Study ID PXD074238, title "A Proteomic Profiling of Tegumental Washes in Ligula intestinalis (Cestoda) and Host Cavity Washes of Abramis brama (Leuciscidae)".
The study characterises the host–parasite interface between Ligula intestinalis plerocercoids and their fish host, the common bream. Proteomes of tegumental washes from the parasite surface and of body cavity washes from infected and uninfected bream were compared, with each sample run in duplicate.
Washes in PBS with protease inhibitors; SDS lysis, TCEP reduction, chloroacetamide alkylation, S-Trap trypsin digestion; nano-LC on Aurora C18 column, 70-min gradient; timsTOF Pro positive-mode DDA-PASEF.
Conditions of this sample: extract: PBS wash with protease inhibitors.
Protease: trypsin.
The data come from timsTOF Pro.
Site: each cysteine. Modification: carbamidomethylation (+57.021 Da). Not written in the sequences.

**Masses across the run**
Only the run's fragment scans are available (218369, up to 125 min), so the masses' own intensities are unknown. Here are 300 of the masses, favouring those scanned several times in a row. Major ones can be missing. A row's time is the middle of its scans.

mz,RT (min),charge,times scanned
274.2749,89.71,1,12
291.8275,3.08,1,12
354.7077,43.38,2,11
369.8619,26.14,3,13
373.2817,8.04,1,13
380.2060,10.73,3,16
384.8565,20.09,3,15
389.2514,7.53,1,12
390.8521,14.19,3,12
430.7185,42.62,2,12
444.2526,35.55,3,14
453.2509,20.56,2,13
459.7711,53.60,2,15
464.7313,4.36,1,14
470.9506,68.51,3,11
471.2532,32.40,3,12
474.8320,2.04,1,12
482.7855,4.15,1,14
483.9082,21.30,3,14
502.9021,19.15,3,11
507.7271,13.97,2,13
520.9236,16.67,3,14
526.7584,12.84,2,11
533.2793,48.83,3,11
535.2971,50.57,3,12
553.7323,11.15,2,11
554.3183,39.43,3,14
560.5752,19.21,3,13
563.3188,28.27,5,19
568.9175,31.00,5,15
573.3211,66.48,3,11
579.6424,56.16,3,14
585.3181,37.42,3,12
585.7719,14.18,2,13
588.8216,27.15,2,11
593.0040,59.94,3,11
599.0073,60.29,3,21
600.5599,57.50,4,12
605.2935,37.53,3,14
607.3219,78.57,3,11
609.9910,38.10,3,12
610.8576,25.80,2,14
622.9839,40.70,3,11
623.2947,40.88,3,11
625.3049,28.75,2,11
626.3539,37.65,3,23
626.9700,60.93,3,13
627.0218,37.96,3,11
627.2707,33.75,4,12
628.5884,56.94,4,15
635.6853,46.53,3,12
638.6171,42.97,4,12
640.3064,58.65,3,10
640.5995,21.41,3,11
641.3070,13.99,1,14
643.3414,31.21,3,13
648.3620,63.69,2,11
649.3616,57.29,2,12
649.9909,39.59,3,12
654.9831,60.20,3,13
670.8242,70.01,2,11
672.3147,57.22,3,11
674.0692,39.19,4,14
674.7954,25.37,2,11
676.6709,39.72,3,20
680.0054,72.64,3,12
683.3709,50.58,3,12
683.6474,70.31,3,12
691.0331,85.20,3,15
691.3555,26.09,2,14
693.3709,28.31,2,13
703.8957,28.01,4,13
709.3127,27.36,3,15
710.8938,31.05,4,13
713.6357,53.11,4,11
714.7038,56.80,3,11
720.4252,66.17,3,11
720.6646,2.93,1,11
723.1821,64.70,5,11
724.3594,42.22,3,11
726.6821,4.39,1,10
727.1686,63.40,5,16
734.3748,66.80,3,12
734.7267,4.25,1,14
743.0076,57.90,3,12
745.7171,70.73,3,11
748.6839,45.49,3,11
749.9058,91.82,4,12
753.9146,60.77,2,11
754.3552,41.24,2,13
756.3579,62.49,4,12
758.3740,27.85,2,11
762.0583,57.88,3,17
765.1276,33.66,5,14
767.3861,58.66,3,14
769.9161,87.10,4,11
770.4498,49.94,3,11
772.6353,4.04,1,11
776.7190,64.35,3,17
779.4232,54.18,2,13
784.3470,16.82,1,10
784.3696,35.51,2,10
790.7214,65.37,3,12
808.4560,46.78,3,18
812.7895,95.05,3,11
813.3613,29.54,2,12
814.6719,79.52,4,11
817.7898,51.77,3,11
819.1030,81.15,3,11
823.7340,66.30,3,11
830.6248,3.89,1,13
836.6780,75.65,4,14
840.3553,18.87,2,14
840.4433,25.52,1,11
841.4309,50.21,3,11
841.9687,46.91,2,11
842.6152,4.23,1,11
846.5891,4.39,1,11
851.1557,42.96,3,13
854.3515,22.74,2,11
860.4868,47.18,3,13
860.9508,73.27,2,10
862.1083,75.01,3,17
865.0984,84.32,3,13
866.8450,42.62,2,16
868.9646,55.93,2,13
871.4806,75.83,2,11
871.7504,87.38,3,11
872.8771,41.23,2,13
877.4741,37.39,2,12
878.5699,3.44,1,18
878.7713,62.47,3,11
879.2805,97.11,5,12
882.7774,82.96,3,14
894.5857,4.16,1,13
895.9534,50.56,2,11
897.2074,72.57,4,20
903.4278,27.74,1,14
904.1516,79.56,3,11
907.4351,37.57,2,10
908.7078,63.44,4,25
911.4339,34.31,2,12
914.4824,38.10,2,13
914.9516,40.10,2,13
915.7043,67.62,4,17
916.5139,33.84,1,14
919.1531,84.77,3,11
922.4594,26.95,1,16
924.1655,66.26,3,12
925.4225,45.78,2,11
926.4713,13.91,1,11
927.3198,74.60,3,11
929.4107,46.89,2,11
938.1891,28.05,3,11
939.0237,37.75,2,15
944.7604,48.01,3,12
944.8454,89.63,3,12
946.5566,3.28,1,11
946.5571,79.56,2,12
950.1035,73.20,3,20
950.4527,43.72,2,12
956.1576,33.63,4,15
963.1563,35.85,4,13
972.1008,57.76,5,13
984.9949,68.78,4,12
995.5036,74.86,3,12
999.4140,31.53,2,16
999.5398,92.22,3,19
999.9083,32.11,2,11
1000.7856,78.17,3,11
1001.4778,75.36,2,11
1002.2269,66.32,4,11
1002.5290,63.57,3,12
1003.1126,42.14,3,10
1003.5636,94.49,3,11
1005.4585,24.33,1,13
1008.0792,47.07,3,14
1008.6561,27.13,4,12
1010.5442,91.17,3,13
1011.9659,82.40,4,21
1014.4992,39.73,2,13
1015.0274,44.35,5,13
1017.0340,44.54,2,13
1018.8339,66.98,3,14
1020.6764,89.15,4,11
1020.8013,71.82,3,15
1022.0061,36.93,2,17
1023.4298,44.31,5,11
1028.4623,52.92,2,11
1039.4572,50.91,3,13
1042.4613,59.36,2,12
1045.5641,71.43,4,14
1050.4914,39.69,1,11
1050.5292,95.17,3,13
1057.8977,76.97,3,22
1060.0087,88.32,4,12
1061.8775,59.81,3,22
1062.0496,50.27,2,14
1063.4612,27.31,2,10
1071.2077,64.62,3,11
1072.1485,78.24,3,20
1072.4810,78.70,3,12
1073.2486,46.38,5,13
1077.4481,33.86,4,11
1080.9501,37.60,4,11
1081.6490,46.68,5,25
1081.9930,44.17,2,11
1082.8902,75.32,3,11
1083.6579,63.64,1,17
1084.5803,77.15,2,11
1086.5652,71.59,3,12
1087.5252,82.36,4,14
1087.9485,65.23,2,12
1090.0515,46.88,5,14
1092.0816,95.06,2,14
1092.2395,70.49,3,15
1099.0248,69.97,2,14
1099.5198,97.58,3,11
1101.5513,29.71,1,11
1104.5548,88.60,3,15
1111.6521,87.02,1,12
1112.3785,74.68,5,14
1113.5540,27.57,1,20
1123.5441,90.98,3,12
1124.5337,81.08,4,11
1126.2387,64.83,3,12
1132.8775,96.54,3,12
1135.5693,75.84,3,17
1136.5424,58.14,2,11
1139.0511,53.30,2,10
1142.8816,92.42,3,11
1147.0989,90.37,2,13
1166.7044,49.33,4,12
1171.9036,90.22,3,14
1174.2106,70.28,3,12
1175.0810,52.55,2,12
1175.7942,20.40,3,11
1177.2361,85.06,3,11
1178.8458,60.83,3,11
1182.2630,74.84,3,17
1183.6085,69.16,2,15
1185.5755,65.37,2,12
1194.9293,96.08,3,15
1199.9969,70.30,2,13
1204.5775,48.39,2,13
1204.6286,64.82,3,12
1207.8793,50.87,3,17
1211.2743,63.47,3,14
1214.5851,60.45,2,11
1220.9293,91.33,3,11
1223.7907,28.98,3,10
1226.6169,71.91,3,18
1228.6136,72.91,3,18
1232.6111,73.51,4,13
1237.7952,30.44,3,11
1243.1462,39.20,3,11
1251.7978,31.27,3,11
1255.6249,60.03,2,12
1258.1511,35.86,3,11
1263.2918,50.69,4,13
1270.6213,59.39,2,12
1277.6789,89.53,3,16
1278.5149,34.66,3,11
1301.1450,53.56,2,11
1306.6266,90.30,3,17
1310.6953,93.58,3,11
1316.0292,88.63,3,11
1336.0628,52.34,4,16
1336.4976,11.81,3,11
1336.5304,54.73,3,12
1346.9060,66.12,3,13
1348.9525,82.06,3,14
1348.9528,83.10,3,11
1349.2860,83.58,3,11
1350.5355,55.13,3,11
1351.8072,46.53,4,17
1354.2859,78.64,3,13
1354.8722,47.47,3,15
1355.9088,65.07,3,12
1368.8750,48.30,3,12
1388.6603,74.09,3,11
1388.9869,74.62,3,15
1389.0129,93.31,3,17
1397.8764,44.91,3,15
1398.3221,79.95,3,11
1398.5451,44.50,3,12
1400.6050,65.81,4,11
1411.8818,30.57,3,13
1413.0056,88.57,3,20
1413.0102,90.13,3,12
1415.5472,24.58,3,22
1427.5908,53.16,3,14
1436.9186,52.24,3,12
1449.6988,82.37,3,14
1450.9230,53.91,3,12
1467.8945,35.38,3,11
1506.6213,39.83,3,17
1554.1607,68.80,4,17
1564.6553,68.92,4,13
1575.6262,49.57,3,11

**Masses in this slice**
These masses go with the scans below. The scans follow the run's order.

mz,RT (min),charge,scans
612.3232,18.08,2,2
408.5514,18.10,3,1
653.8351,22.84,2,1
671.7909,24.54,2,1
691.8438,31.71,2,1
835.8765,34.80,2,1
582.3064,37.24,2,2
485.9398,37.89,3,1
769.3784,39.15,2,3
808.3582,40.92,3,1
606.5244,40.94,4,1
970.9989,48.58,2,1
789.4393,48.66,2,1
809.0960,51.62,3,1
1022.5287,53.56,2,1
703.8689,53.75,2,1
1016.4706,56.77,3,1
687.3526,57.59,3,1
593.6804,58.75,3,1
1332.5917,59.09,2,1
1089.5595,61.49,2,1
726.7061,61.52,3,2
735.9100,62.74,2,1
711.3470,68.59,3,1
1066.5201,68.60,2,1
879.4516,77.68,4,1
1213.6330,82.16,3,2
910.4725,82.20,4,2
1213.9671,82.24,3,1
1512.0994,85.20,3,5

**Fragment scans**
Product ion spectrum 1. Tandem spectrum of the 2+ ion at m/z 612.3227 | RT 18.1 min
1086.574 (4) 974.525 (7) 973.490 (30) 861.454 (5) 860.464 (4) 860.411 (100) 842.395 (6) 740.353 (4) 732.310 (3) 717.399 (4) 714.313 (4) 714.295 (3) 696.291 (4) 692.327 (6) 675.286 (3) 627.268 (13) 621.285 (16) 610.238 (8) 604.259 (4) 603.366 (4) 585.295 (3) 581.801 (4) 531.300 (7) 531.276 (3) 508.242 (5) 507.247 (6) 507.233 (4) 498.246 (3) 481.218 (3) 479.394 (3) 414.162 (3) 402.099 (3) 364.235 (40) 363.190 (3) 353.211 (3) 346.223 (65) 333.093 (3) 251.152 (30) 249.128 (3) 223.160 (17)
Fragment ions: 363.190 y3 +ESK, 507.247 y5 +SG, 621.285 y6 +N, 692.327 y7 +A, 860.411 y9 +PA, 973.490 y10 +I, 1086.574 y11 +L, 251.152 b2 +HL, 364.235 b3 +I, 603.366 b6 +PAA, 717.399 b7 +N, 861.454 b9 +SG, 604.259 y6-NH3, 675.286 y7-NH3, 842.395 y9-H2O, 346.223 b3-H2O, 223.160 a2
Sequences that fit:
- HLIPAANSGESK	99%

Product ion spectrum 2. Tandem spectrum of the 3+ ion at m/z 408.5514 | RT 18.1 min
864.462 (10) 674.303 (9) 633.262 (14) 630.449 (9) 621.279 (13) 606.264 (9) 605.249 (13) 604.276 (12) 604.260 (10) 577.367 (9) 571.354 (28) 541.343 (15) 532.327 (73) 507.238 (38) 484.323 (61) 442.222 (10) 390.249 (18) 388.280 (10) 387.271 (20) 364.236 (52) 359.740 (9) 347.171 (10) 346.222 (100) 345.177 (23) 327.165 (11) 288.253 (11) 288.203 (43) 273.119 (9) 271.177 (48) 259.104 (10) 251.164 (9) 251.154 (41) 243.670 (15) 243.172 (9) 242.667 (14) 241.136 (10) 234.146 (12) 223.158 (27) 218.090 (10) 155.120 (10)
The same neutral mass as scan 1, in a different charge state and at about the same time. The peaks in common include scan 1's b2, b3, y5 and y6.
Fragment ions: 234.146 y2 +SK, 507.238 y5 +SGE, 621.279 y6 +N, 251.154 b2 +HL, 364.236 b3 +I, 532.327 b5 +PA, 345.177 y3-H2O, 604.260 y6-NH3, 674.303 y7-H2O, 346.222 b3-H2O, 223.158 a2, 259.104 internal-NSG, 273.119 internal-ANS
Sequences that fit:
- HLIPAANSGESK	99%

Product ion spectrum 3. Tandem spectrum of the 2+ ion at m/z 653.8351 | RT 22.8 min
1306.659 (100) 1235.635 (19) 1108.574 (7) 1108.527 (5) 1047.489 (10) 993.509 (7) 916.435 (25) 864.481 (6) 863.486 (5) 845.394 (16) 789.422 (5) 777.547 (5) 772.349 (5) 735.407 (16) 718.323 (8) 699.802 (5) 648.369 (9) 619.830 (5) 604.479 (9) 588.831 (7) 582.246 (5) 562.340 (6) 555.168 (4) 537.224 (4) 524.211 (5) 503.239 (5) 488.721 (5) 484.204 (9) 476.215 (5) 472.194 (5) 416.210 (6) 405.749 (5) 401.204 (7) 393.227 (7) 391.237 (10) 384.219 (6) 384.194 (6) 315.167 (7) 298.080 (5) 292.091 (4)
Fragment ions: 391.237 y3 +MLK, 648.369 y6 +SVA, 735.407 y7 +S, 1235.635 y11, 315.167 b3 +AKD, 845.394 b8, 916.435 b9 +A, 1047.489 b10 +M, 1306.659 precursor
Sequences that fit:
- AKDEQSSVAMLK	95%

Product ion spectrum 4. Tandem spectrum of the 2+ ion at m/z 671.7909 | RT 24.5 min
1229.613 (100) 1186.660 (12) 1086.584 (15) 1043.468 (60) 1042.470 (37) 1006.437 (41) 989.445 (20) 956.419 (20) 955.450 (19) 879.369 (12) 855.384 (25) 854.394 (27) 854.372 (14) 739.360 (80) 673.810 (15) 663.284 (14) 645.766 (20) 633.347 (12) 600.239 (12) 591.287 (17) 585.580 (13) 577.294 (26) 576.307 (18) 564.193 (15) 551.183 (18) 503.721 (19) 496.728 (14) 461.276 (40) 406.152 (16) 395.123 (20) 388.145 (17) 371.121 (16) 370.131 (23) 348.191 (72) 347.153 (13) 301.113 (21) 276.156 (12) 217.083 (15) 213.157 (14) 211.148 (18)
Fragment ions: 348.191 y3 +SNK, 461.276 y4 +L, 576.307 y5 +D, 739.360 y6 +Y, 854.394 y7 +D, 955.450 y8 +T, 1042.470 y9 +S, 301.113 b3 +NN(+0.98)A, 388.145 b4 +S, 370.131 b4-H2O, 371.121 b4-NH3, 663.284 precursor-NH3 2+
Sequences that fit:
- NN(+0.98)ASTDYDLSNK	60%
- N(+0.98)NASTDYDLSNK	35%
Positional isomers that this scan does not fully resolve.

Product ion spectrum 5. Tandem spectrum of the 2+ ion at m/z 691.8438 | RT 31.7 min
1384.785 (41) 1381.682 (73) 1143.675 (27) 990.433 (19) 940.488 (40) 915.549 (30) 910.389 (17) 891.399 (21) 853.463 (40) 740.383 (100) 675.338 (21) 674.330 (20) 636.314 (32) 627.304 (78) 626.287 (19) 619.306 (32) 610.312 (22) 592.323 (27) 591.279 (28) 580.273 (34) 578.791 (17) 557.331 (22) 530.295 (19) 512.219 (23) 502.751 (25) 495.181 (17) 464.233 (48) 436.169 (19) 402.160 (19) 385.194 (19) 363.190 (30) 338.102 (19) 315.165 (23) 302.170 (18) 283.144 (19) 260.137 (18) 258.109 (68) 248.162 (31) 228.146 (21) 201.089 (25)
Fragment ions: 248.162 y2 +TK, 363.190 y3 +D, 464.233 y4 +T, 627.304 y5 +Y, 740.383 y6 +L, 853.463 y7 +I, 940.488 y8 +S, 258.109 b3 +GAE, 619.306 y11-NH3 2+, 512.219 b6-H2O, 626.287 b7-NH3, 201.089 internal-AE, 315.165 internal-NSI, 402.160 internal-EANS
Sequences that fit:
- GAEANSILYTDTK	99%

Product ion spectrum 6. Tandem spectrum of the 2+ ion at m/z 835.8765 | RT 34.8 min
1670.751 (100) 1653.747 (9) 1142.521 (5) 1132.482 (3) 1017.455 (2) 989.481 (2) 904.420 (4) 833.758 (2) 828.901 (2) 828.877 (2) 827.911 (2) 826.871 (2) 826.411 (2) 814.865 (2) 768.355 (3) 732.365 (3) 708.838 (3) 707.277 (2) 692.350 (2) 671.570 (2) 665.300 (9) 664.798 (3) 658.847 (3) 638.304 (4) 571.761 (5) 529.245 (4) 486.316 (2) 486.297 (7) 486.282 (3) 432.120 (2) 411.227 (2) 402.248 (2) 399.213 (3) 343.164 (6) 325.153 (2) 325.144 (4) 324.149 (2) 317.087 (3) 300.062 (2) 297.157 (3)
Fragment ions: 402.248 y3 +QVR, 732.365 y6 +TND, 904.420 y8 +GD, 1142.521 y10 +HT, 571.761 y10 2+, 664.798 y11 2+ +W, 343.164 b3 +(+27.99)-NSL, 529.245 b4 +W, 325.153 b3-H2O, 826.871 precursor-H2O 2+, 1670.751 precursor
Sequences that fit:
- (+27.99)-NSLWHTGDTNDQVR	35%
- anything else	65%

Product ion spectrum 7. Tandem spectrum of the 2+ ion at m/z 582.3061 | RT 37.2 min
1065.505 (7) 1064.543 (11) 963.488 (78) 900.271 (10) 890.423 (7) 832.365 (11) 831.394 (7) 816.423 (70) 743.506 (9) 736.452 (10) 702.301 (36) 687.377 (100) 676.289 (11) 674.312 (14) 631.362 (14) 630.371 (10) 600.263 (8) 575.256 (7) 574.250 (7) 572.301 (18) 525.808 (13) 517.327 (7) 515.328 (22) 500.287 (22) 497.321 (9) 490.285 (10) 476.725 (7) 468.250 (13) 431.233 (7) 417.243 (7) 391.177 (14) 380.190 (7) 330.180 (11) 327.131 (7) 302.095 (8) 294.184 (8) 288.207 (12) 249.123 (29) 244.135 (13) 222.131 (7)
Fragment ions: 288.207 y2 +LR, 515.328 y4 +QV, 687.377 y6 +GD, 816.423 y7 +E, 963.488 y8 +F, 1064.543 y9 +T, 497.321 y4-H2O, 330.180 b3-H2O, 249.123 internal-TF
Sequences that fit:
- VTFEGDQVLR	98%

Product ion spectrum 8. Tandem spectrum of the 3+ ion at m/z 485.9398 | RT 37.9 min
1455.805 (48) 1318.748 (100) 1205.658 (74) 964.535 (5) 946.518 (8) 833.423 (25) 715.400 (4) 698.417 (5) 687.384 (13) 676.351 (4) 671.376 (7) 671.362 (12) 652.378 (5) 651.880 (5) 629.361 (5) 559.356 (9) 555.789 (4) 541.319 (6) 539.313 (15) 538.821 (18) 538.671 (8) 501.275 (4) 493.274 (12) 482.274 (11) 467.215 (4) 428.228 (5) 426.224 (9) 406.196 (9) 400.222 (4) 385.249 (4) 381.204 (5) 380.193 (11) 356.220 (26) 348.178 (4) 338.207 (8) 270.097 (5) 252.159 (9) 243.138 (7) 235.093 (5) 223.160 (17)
Fragment ions: 687.384 y5, 482.274 y7 2+ +IY, 538.821 y8 2+ +I, 1205.658 y9 +E, 1318.748 y10 +L, 380.193 b3 +HLE, 493.274 b4 +I, 428.228 y3-NH3, 541.319 y4-NH3, 833.423 y6-NH3, 946.518 y7-NH3, 223.160 a2, 1455.805 precursor, 338.207 internal-LEI-H2O, 356.220 internal-LEI, 406.196 internal-IYE
Sequences that fit:
- HLEIIYEINRR	99%

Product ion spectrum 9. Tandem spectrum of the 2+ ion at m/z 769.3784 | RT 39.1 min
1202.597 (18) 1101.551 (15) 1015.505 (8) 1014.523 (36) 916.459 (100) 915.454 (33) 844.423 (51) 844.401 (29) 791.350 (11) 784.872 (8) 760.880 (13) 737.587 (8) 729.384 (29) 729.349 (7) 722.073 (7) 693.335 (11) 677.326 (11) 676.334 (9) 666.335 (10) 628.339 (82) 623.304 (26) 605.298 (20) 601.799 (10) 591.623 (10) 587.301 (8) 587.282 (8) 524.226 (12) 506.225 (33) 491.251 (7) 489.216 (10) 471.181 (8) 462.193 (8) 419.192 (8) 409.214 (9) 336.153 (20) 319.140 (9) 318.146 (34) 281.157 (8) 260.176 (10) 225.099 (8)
Fragment ions: 628.339 y5, 729.384 y6 +T, 844.423 y7 +D, 915.454 y8 +A, 1014.523 y9 +V, 1101.551 y10 +S, 1202.597 y11 +T, 601.799 y11 2+, 336.153 b3 +TSF, 524.226 b5 +TS, 623.304 b6 +V, 666.335 y12-H2O 2+, 318.146 b3-H2O, 419.192 b4-H2O, 506.225 b5-H2O, 605.298 b6-H2O, 676.334 b7-H2O, 791.350 b8-H2O
Sequences that fit:
- TSFTSVADTPENLR	99%

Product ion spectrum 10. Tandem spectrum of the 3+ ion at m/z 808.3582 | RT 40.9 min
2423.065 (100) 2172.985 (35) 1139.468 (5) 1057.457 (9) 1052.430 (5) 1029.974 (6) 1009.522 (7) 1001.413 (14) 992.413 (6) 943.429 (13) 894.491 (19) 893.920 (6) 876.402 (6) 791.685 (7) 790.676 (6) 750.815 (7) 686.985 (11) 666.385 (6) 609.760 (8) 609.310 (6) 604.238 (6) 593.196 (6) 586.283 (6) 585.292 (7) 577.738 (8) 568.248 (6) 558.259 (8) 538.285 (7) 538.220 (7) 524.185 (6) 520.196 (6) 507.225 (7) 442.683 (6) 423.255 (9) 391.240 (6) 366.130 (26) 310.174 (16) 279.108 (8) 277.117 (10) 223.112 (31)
Fragment ions: 310.174 y2 +YK, 423.255 y3 +I, 538.285 y4 +D, 666.385 y5 +K, 894.491 y7 +DI, 1009.522 y8 +D, 943.429 y15 2+, 2172.985 y18 +DAT, 366.130 b3 +SYD, 538.220 b5 +AT, 1052.430 b9, 1057.457 b18 2+, 520.196 b5-H2O, 568.248 b10-H2O 2+, 992.413 b17-NH3 2+, 223.112 a2, 2423.065 precursor, 277.117 internal-FE
Sequences that fit:
- SYDATTHFETTCDDIKDIYK	99%

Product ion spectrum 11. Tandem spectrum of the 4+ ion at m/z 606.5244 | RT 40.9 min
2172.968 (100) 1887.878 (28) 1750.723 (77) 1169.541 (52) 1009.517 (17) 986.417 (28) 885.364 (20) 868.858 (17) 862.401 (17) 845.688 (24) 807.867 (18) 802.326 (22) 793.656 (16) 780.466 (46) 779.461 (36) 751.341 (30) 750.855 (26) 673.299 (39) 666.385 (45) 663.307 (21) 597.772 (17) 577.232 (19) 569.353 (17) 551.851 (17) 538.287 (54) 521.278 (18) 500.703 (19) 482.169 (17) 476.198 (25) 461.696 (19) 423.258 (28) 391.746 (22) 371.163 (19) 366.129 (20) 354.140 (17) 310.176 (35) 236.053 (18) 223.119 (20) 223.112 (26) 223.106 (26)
Same neutral mass as scan 10, at another charge and at about the same time. The peaks in common include scan 10's b3, y2, y3, y4, y5, y8 and y18.
Fragment ions: 310.176 y2 +YK, 423.258 y3 +I, 538.287 y4 +D, 666.385 y5 +K, 779.461 y6 +I, 1009.517 y8 +DD, 1169.541 y9 +C, 750.855 y12 2+ +ETT, 2172.968 y18, 366.129 b3 +SYD, 577.232 b10 2+, 223.106 a2
Sequences that fit:
- SYDATTHFETTCDDIKDIYK	99%

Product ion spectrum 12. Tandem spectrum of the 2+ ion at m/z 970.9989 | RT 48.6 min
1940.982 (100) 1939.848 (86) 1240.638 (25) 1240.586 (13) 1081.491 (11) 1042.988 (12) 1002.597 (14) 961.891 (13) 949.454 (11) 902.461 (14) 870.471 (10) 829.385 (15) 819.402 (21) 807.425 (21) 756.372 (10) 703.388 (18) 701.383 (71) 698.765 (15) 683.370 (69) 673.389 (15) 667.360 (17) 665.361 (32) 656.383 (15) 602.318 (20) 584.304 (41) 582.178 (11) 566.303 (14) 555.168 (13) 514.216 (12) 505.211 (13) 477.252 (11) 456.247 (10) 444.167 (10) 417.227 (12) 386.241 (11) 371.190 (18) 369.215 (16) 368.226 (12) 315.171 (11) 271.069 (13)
Fragment ions: 870.471 y8, 1240.638 y12, 315.171 b4, 602.318 b7 +VTS, 701.383 b8 +V, 584.304 b7-H2O, 683.370 b8-H2O, 673.389 a8
Sequences that fit:
- GTGVVTSVPSDAPDDIAALR	60%
- anything else	40%

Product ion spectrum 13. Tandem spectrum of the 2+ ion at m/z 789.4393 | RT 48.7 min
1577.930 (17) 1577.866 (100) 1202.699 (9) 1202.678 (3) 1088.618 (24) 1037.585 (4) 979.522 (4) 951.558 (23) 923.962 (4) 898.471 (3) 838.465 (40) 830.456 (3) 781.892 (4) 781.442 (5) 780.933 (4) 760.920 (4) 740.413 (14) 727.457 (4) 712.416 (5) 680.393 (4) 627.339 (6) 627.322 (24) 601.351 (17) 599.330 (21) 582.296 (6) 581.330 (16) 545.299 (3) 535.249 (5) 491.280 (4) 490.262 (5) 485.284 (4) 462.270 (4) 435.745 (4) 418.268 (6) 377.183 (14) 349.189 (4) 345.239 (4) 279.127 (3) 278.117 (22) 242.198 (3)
Fragment ions: 418.268 y4, 581.330 y5 +Y, 680.393 y6 +V, 781.442 y7 +T, 838.465 y8 +G, 951.558 y9 +I, 1088.618 y10 +H, 601.351 y11 2+ +L, 760.920 y14 2+ +GYV, 278.117 b3 +GGY, 377.183 b4 +V, 490.262 b5 +L, 627.322 b6 +H, 740.413 b7 +I, 898.471 b9 +GT, 979.522 b10-H2O, 349.189 a4, 462.270 a5, 599.330 a6, 712.416 a7, 780.933 precursor-NH3 2+, 1577.866 precursor
Sequences that fit:
- GGYVLHIGTVYGTLK	99%

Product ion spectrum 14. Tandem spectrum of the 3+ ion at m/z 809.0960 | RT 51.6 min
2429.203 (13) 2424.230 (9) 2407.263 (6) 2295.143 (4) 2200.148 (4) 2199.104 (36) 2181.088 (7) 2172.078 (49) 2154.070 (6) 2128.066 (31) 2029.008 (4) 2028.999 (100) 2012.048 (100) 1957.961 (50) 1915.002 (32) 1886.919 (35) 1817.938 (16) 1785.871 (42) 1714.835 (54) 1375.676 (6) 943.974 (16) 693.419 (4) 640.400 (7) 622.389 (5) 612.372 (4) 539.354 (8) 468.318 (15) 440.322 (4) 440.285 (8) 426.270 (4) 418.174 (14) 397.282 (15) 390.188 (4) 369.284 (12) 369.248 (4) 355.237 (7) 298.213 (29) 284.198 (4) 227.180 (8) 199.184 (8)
Fragment ions: 1375.676 y11, 1714.835 y14 +PLE, 1785.871 y15 +A, 1886.919 y16 +T, 943.974 y16 2+, 1957.961 y17 +A, 2028.999 y18 +A, 2128.066 y19 +V, 2199.104 y20 +A, 298.213 b3 +LLA, 397.282 b4 +V, 468.318 b5 +A, 539.354 b6 +A, 640.400 b7 +T, 2181.088 y20-H2O, 2295.143 y21-NH3, 622.389 b7-H2O, 199.184 a2, 369.284 a4, 440.322 a5, 284.198 internal-LAV, 355.237 internal-LAVA
Sequences that fit:
- LLAVAATAPLEAPNREEVFEER	90%

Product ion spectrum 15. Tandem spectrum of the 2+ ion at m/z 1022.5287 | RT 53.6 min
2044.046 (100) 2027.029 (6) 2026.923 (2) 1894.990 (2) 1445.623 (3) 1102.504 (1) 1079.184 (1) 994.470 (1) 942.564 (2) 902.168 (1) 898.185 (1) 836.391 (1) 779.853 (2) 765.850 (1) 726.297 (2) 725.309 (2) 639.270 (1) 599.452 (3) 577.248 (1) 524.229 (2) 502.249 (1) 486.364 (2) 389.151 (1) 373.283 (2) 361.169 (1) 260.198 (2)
Fragment ions: 260.198 y2 +IK, 373.283 y3 +L, 486.364 y4 +L, 599.452 y5 +I, 942.564 y8 +NND, 1102.504 b9, 1445.623 b12 +NND, 779.853 b13 2+ +I, 836.391 b14 2+ +L
Sequences that fit:
- HPNFNMFTINNDILLIK	90%

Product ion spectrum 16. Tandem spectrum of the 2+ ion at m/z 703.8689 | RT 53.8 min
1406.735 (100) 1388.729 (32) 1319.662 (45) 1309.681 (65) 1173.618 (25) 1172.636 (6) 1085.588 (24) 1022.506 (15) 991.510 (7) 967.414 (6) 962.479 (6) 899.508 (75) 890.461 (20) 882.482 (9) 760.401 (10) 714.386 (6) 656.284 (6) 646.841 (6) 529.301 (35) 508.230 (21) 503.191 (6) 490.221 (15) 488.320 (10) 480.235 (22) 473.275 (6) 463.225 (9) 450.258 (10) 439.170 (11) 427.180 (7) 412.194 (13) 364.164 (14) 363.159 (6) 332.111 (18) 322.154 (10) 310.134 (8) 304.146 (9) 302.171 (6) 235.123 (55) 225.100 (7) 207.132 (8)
Fragment ions: 488.320 y4, 899.508 y7 +PWQ, 450.258 y7 2+, 1085.588 y8 +W, 1172.636 y9 +S, 1309.681 y10 +H, 235.123 b2 +PH, 322.154 b3 +S, 508.230 b4 +W, 882.482 y7-NH3, 646.841 y10-NH3 2+, 304.146 b3-H2O, 490.221 b4-H2O, 480.235 a4, 1406.735 precursor, 225.100 internal-HS
Sequences that fit:
- PHSWPWQISLR	99%

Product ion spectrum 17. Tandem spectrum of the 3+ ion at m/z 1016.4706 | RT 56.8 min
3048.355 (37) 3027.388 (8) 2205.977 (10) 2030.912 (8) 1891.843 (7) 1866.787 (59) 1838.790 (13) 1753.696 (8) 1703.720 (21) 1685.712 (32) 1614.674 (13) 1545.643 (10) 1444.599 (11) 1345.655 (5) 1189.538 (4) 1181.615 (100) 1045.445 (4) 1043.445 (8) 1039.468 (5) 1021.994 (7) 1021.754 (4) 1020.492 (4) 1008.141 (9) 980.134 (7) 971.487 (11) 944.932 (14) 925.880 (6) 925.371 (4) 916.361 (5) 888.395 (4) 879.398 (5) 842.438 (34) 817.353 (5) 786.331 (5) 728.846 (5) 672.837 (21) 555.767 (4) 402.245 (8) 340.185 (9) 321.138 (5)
Fragment ions: 402.245 y3 +NLR, 842.438 y7, 971.487 y8 +E, 1181.615 y10 +PL, 672.837 y11 2+ +Y, 1043.445 b8, 1444.599 b11 +LQC, 1545.643 b12 +T, 1703.720 b14 +SA, 1866.787 b15 +Y, 2205.977 b18 +PLE, 1614.674 b13-H2O, 1685.712 b14-H2O, 925.371 b15-NH3 2+, 1838.790 a15, 340.185 internal-PLE, 925.880 b15-NH3 2+ iso1
Sequences that fit:
- EHNQNFCILQCTSAYPLEPEDVNLR	90%

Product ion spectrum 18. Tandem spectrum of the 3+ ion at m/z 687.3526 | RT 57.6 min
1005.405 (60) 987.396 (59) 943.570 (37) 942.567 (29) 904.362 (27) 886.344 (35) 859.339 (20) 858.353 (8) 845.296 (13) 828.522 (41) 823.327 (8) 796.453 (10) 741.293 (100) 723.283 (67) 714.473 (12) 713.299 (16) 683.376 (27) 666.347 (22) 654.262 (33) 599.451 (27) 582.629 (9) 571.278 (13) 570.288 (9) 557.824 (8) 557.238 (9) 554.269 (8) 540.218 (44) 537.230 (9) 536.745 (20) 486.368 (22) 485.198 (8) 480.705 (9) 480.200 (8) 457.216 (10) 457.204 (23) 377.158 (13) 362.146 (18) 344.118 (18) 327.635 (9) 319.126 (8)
Against scan 15, the neutral mass is about 15.99 Da heavier. Shared peaks include scan 15's y4, y5 and y8.
Fragment ions: 486.368 y4, 599.451 y5 +I, 714.473 y6 +D, 828.522 y7 +N, 942.567 y8 +N, 457.204 internal-INND
Sequences that fit:
- HPNFNM(+15.99)FTINNDILLIK	90%

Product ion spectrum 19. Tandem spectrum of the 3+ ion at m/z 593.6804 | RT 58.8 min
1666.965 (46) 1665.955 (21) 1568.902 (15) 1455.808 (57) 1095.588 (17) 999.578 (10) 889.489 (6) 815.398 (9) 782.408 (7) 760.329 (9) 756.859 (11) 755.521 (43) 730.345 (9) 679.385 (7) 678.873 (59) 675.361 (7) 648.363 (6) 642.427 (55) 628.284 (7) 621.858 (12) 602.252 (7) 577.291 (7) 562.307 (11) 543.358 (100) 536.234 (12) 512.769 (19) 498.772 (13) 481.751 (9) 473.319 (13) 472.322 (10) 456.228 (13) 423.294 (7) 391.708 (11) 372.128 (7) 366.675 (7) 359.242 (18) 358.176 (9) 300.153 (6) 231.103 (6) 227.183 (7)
Fragment ions: 359.242 y3 +IAR, 472.322 y4 +I, 543.358 y5 +A, 642.427 y6 +V, 755.521 y7 +L, 999.578 y9 +DE, 621.858 y11 2+ +DK, 678.873 y12 2+ +N, 1455.808 y13 +V, 1568.902 y14 +I, 1665.955 y15 +P, 423.294 b4, 512.769 b9 2+
Sequences that fit:
- LPIVNDKDELVAIIAR	99%

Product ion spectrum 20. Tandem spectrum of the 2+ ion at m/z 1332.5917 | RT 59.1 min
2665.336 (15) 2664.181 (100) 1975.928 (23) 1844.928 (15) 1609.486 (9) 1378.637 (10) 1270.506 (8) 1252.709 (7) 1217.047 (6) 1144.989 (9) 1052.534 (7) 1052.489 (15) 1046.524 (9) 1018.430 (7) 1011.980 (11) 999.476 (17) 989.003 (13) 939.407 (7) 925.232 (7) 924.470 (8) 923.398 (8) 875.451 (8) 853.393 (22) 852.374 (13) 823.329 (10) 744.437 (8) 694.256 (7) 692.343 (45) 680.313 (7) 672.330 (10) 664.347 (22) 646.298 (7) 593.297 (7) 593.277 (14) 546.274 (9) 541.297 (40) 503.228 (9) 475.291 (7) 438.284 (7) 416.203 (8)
Fragment ions: 541.297 y5, 1144.989 y19 2+, 593.277 b5, 692.343 b6 +V, 852.374 b7 +C, 939.407 b8 +S, 1052.489 b9 +L, 664.347 a6, 2664.181 precursor
Sequences that fit:
- VLYCGVCSLPAE(+14.02)YCE(+14.02)YMPEPAK	35%
- anything else	65%

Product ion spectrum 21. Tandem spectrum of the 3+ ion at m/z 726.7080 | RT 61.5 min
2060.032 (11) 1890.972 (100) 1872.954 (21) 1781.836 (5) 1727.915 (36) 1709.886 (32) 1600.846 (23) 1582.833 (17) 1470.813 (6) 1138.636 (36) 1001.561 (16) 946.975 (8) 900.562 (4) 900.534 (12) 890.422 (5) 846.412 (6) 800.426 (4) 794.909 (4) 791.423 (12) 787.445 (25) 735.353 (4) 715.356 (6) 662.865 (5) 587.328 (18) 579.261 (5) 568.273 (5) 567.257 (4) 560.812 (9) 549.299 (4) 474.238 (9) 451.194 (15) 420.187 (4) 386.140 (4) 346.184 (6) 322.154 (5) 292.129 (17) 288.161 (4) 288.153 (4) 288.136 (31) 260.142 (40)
Fragment ions: 346.184 y3 +GNR, 474.238 y4 +Q, 587.328 y5 +I, 787.445 y7 +SL, 900.534 y8 +L, 1001.561 y9 +T, 1138.636 y10 +H, 662.865 y12 2+ +SV, 800.426 y14 2+ +QF, 1727.915 y15 +Q, 1890.972 y16 +Y, 288.136 b2 +TW, 451.194 b3 +Y, 579.261 b4 +Q, 560.812 y10-H2O 2+, 1582.833 y14-NH3, 791.423 y14-H2O 2+, 1709.886 y15-H2O, 2060.032 y17-NH3, 1872.954 b16-NH3, 260.142 a2, 292.129 internal-YQ, 420.187 internal-YQQ, 567.257 internal-YQQF
Sequences that fit:
- TWYQQFSVHTLSLIQGNR	99%

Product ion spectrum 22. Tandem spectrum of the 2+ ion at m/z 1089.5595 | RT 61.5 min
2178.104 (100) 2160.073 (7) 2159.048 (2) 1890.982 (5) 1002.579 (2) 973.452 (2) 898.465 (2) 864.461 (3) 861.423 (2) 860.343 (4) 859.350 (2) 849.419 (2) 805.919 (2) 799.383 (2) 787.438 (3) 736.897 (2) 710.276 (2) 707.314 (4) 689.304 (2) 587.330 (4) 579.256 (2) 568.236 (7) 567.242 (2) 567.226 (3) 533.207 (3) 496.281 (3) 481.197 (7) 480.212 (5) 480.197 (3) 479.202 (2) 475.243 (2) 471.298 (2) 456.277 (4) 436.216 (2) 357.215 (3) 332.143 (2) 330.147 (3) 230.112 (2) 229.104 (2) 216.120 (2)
Same neutral mass as scan 21, at another charge and at about the same time. Shared peaks include that scan's b4, y5, y7 and y16.
Fragment ions: 587.330 y5, 787.438 y7 +SL, 864.461 y15 2+, 1890.982 y16 +Y, 579.256 b4, 707.314 b5 +Q, 689.304 b5-H2O, 2178.104 precursor
Sequences that fit:
- TWYQQFSVHTLSLIQGNR	90%

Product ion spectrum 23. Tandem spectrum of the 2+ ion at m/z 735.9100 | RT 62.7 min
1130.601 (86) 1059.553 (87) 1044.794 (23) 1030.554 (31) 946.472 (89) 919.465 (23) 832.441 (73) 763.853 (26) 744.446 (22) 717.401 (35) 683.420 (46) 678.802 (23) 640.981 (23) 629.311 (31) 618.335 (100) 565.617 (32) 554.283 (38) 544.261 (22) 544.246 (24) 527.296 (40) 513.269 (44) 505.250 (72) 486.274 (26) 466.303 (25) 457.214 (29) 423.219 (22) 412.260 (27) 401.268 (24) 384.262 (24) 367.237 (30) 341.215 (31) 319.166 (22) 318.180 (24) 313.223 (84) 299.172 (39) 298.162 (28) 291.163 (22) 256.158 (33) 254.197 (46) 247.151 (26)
Fragment ions: 319.166 y3 +SGR, 505.250 y4 +W, 618.335 y5 +L, 717.401 y6 +V, 946.472 y8 +DN, 1059.553 y9 +I, 1130.601 y10 +A, 341.215 b4, 412.260 b5 +A, 313.223 a4, 384.262 a5
Sequences that fit:
- GGIIAIDNVLWSGR	98%

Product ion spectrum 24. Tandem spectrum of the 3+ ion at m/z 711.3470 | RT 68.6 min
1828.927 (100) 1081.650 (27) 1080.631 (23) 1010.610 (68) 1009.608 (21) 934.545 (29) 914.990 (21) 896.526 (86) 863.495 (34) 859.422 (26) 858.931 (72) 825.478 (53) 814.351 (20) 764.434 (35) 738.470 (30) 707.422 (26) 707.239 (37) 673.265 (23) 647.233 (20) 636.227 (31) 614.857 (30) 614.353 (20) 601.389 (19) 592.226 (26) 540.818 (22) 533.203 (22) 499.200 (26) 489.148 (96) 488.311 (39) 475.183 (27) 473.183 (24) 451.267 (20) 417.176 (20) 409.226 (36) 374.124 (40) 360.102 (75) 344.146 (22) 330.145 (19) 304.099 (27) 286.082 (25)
Fragment ions: 488.311 y4, 601.389 y5 +L, 825.478 y7 +SH, 896.526 y8 +A, 1009.608 y9 +L, 1080.631 y10 +A, 540.818 y10 2+, 614.353 y11 2+ +F, 1828.927 y16, 304.099 b3 +DGM, 417.176 b4 +L, 647.233 b6 +DD, 286.082 b3-H2O, 344.146 internal-LDD, 360.102 internal-DDE, 451.267 internal-SHLI, 473.183 internal-LDDE, 475.183 internal-MLDD, 489.148 internal-DDEE, 614.857 y11 2+ iso1
Sequences that fit:
- DGMLDDEEFALASHLIEVK	99%

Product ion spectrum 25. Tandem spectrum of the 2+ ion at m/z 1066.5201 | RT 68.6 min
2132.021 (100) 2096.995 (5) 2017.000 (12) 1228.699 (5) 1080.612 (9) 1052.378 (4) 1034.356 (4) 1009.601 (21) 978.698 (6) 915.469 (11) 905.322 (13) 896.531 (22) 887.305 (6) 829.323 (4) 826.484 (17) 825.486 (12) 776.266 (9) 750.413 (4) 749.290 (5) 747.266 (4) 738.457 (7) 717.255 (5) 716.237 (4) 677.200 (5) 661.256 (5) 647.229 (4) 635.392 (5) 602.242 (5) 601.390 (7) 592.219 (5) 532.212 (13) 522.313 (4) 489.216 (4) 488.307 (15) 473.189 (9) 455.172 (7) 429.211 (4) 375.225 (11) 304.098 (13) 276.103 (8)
The same neutral mass as scan 24, at another charge and at about the same time. Recurring here: that scan's b3, b6, y4, y5, y7, y8 and y9.
Fragment ions: 375.225 y3 +EVK, 488.307 y4 +I, 601.390 y5 +L, 738.457 y6 +H, 825.486 y7 +S, 896.531 y8 +A, 1009.601 y9 +L, 2017.000 y18, 304.098 b3 +DGM, 532.212 b5 +LD, 647.229 b6 +D, 776.266 b7 +E, 905.322 b8 +E, 1052.378 b9 +F, 887.305 b8-H2O, 276.103 a3, 2132.021 precursor, 473.189 internal-LDDE
Sequences that fit:
- DGMLDDEEFALASHLIEVK	99%

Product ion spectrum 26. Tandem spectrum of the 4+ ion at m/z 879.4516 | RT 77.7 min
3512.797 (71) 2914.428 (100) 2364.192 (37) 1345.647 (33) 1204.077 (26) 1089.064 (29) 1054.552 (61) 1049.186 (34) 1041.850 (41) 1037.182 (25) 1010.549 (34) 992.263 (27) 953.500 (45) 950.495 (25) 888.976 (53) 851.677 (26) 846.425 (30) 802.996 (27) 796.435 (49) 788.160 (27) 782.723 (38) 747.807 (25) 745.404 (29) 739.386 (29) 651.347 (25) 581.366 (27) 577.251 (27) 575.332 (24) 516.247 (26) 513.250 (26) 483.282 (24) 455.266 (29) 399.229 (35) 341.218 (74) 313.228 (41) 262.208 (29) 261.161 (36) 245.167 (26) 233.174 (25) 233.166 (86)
Fragment ions: 796.435 y7, 455.266 y8 2+ +I, 888.976 y16 2+, 953.500 y17 2+ +E, 745.404 y20 3+ +QSL, 2914.428 y26, 261.161 b2 +LF, 950.495 b9, 233.166 a2, 341.218 internal-IGGL
Sequences that fit:
- LFIGGLSFDTTEQSLEDAFSKYGVITNVHVAR	90%

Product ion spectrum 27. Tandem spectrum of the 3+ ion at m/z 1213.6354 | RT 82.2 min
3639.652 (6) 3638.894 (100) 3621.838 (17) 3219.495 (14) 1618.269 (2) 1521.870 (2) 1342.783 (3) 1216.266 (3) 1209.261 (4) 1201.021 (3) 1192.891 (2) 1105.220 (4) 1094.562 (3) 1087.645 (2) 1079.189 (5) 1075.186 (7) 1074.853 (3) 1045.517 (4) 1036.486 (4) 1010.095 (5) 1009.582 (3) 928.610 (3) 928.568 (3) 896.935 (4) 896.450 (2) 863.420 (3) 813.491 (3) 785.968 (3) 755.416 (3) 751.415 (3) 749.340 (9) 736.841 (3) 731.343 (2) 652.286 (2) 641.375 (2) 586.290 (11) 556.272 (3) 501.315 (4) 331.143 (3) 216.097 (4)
Fragment ions: 501.315 y4, 813.491 y7 +QAI, 1009.582 y18 2+, 1087.645 y20 2+ +GV, 216.097 b2 +SQ, 586.290 b5 +IQE, 749.340 b6 +Y, 731.343 b6-H2O, 3638.894 precursor
Sequences that fit:
- SQIQEYIDYNGGPGVQHIALNTSNIIQAIVNLR	60%
- anything else	40%

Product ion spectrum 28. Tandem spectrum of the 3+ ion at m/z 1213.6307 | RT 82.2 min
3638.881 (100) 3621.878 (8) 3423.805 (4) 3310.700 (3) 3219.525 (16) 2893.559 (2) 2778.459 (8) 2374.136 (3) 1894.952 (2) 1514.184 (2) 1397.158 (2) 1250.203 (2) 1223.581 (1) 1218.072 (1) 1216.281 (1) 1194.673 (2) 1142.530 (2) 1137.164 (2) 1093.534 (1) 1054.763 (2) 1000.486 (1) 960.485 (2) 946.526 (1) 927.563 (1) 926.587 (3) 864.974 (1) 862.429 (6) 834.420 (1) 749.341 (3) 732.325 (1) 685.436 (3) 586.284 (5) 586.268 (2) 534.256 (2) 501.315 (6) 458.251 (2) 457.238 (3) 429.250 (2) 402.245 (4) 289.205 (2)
Fragment ions: 402.245 y3 +NLR, 501.315 y4 +V, 685.436 y6 +AI, 926.587 y8 +IQ, 1250.203 y24 2+, 3310.700 y30, 3423.805 y31 +I, 457.238 b4, 586.284 b5 +E, 749.341 b6 +Y, 862.429 b7 +I, 1000.486 b18 2+, 732.325 b6-NH3, 3638.881 precursor, 534.256 internal-IQEY
Sequences that fit:
- SQIQEYIDYNGGPGVQHIALNTSNIIQAIVNLR	90%

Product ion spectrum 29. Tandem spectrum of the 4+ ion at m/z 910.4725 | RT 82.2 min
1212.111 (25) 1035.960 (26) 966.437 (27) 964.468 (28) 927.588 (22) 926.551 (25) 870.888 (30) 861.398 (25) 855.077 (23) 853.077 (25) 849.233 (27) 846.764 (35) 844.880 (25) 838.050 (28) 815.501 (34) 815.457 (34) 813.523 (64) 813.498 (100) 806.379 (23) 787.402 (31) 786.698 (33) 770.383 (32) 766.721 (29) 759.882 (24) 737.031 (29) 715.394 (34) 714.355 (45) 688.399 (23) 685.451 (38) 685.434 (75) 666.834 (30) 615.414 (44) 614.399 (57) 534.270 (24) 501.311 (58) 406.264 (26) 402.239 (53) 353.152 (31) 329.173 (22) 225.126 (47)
Same neutral mass as scan 28, at another charge and at about the same time. Recurring here: that scan's y3, y4 and y6.
Fragment ions: 402.239 y3 +NLR, 501.311 y4 +V, 614.399 y5 +I, 685.434 y6 +A, 813.498 y7 +Q
Sequences that fit:
- SQIQEYIDYNGGPGVQHIALNTSNIIQAIVNLR	60%
- anything else	40%

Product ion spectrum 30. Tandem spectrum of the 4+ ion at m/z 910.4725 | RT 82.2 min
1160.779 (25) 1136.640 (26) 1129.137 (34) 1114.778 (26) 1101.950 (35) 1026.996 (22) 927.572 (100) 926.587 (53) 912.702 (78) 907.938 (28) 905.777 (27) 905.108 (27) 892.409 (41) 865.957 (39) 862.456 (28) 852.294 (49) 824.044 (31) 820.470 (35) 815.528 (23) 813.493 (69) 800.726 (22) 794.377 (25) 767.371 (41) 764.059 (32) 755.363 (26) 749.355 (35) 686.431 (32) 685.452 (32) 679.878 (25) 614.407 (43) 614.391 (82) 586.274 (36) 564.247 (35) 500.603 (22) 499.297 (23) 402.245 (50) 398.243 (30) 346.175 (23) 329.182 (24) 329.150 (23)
The same neutral mass as scan 28, at another charge and at about the same time. Recurring here: that scan's b5, b6, y3 and y8.
Fragment ions: 402.245 y3 +NLR, 614.391 y5 +IV, 813.493 y7 +QA, 926.587 y8 +I, 820.470 y15 2+, 329.182 b3 +SQI, 586.274 b5 +QE, 749.355 b6 +Y, 1026.996 b19-H2O 2+
Sequences that fit:
- SQIQEYIDYNGGPGVQHIALNTSNIIQAIVNLR	90%

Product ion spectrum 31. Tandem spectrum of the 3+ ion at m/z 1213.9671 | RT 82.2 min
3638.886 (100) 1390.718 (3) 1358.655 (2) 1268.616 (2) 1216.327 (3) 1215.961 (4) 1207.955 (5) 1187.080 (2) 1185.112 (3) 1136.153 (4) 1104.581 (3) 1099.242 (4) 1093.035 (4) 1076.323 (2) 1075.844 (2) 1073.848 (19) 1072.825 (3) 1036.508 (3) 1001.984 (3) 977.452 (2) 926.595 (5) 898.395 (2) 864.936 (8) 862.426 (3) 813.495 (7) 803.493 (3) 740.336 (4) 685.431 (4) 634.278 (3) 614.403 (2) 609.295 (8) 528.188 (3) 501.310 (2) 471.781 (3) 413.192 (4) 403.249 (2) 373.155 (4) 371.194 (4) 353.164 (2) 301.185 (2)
Against scan 28, this peptide measures about 1.01 Da heavier. Shared peaks include that scan's b7, y4, y6 and y8.
Fragment ions: 501.310 y4, 614.403 y5 +I, 685.431 y6 +A, 813.495 y7 +Q, 926.595 y8 +I, 1136.153 y21 2+, 1104.581 y30 3+, 862.426 b7, 977.452 b8 +D, 1036.508 b19 2+, 1093.035 b20 2+ +L, 301.185 a3, 1207.955 precursor-H2O 3+
Sequences that fit:
- SQIQEYIDYN(+0.98)GGPGVQHIALNTSNIIQAIVNLR	75%
- SQIQEYIDYNGGPGVQHIALNTSNIIQAIVNLR at M+1	5%
- anything else	20%
The 1 Da shift has two readings: isotope or deamidation.

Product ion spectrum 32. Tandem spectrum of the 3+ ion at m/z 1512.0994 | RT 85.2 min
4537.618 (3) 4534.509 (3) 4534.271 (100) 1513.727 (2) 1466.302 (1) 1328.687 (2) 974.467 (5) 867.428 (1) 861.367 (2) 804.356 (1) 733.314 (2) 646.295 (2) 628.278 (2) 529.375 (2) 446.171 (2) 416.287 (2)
Fragment ions: nothing assigned
Sequences that fit: none found

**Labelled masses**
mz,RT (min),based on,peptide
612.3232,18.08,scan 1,HLIPAANSGESK
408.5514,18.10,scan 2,HLIPAANSGESK
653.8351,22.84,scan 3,AKDEQSSVAMLK
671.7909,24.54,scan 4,NN(+0.98)ASTDYDLSNK (site uncertain)
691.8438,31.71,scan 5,GAEANSILYTDTK
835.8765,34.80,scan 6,(+27.99)-NSLWHTGDTNDQVR (only a guess)
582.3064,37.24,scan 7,VTFEGDQVLR
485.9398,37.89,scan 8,HLEIIYEINRR
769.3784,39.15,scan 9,TSFTSVADTPENLR
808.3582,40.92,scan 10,SYDATTHFETTCDDIKDIYK
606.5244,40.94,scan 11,SYDATTHFETTCDDIKDIYK
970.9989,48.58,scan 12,GTGVVTSVPSDAPDDIAALR (uncertain)
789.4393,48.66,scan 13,GGYVLHIGTVYGTLK
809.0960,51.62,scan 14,LLAVAATAPLEAPNREEVFEER
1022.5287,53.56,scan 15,HPNFNMFTINNDILLIK
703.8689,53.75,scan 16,PHSWPWQISLR
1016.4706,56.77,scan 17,EHNQNFCILQCTSAYPLEPEDVNLR
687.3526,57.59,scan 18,HPNFNM(+15.99)FTINNDILLIK
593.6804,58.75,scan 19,LPIVNDKDELVAIIAR
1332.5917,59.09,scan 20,VLYCGVCSLPAE(+14.02)YCE(+14.02)YMPEPAK (only a guess)
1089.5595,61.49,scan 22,TWYQQFSVHTLSLIQGNR
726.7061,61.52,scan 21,TWYQQFSVHTLSLIQGNR
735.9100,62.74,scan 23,GGIIAIDNVLWSGR
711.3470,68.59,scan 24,DGMLDDEEFALASHLIEVK
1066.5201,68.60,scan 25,DGMLDDEEFALASHLIEVK
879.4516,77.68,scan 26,LFIGGLSFDTTEQSLEDAFSKYGVITNVHVAR
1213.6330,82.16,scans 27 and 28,SQIQEYIDYNGGPGVQHIALNTSNIIQAIVNLR
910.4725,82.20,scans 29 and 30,SQIQEYIDYNGGPGVQHIALNTSNIIQAIVNLR
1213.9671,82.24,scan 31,SQIQEYIDYN(+0.98)GGPGVQHIALNTSNIIQAIVNLR (uncertain)
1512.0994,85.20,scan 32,unlabelled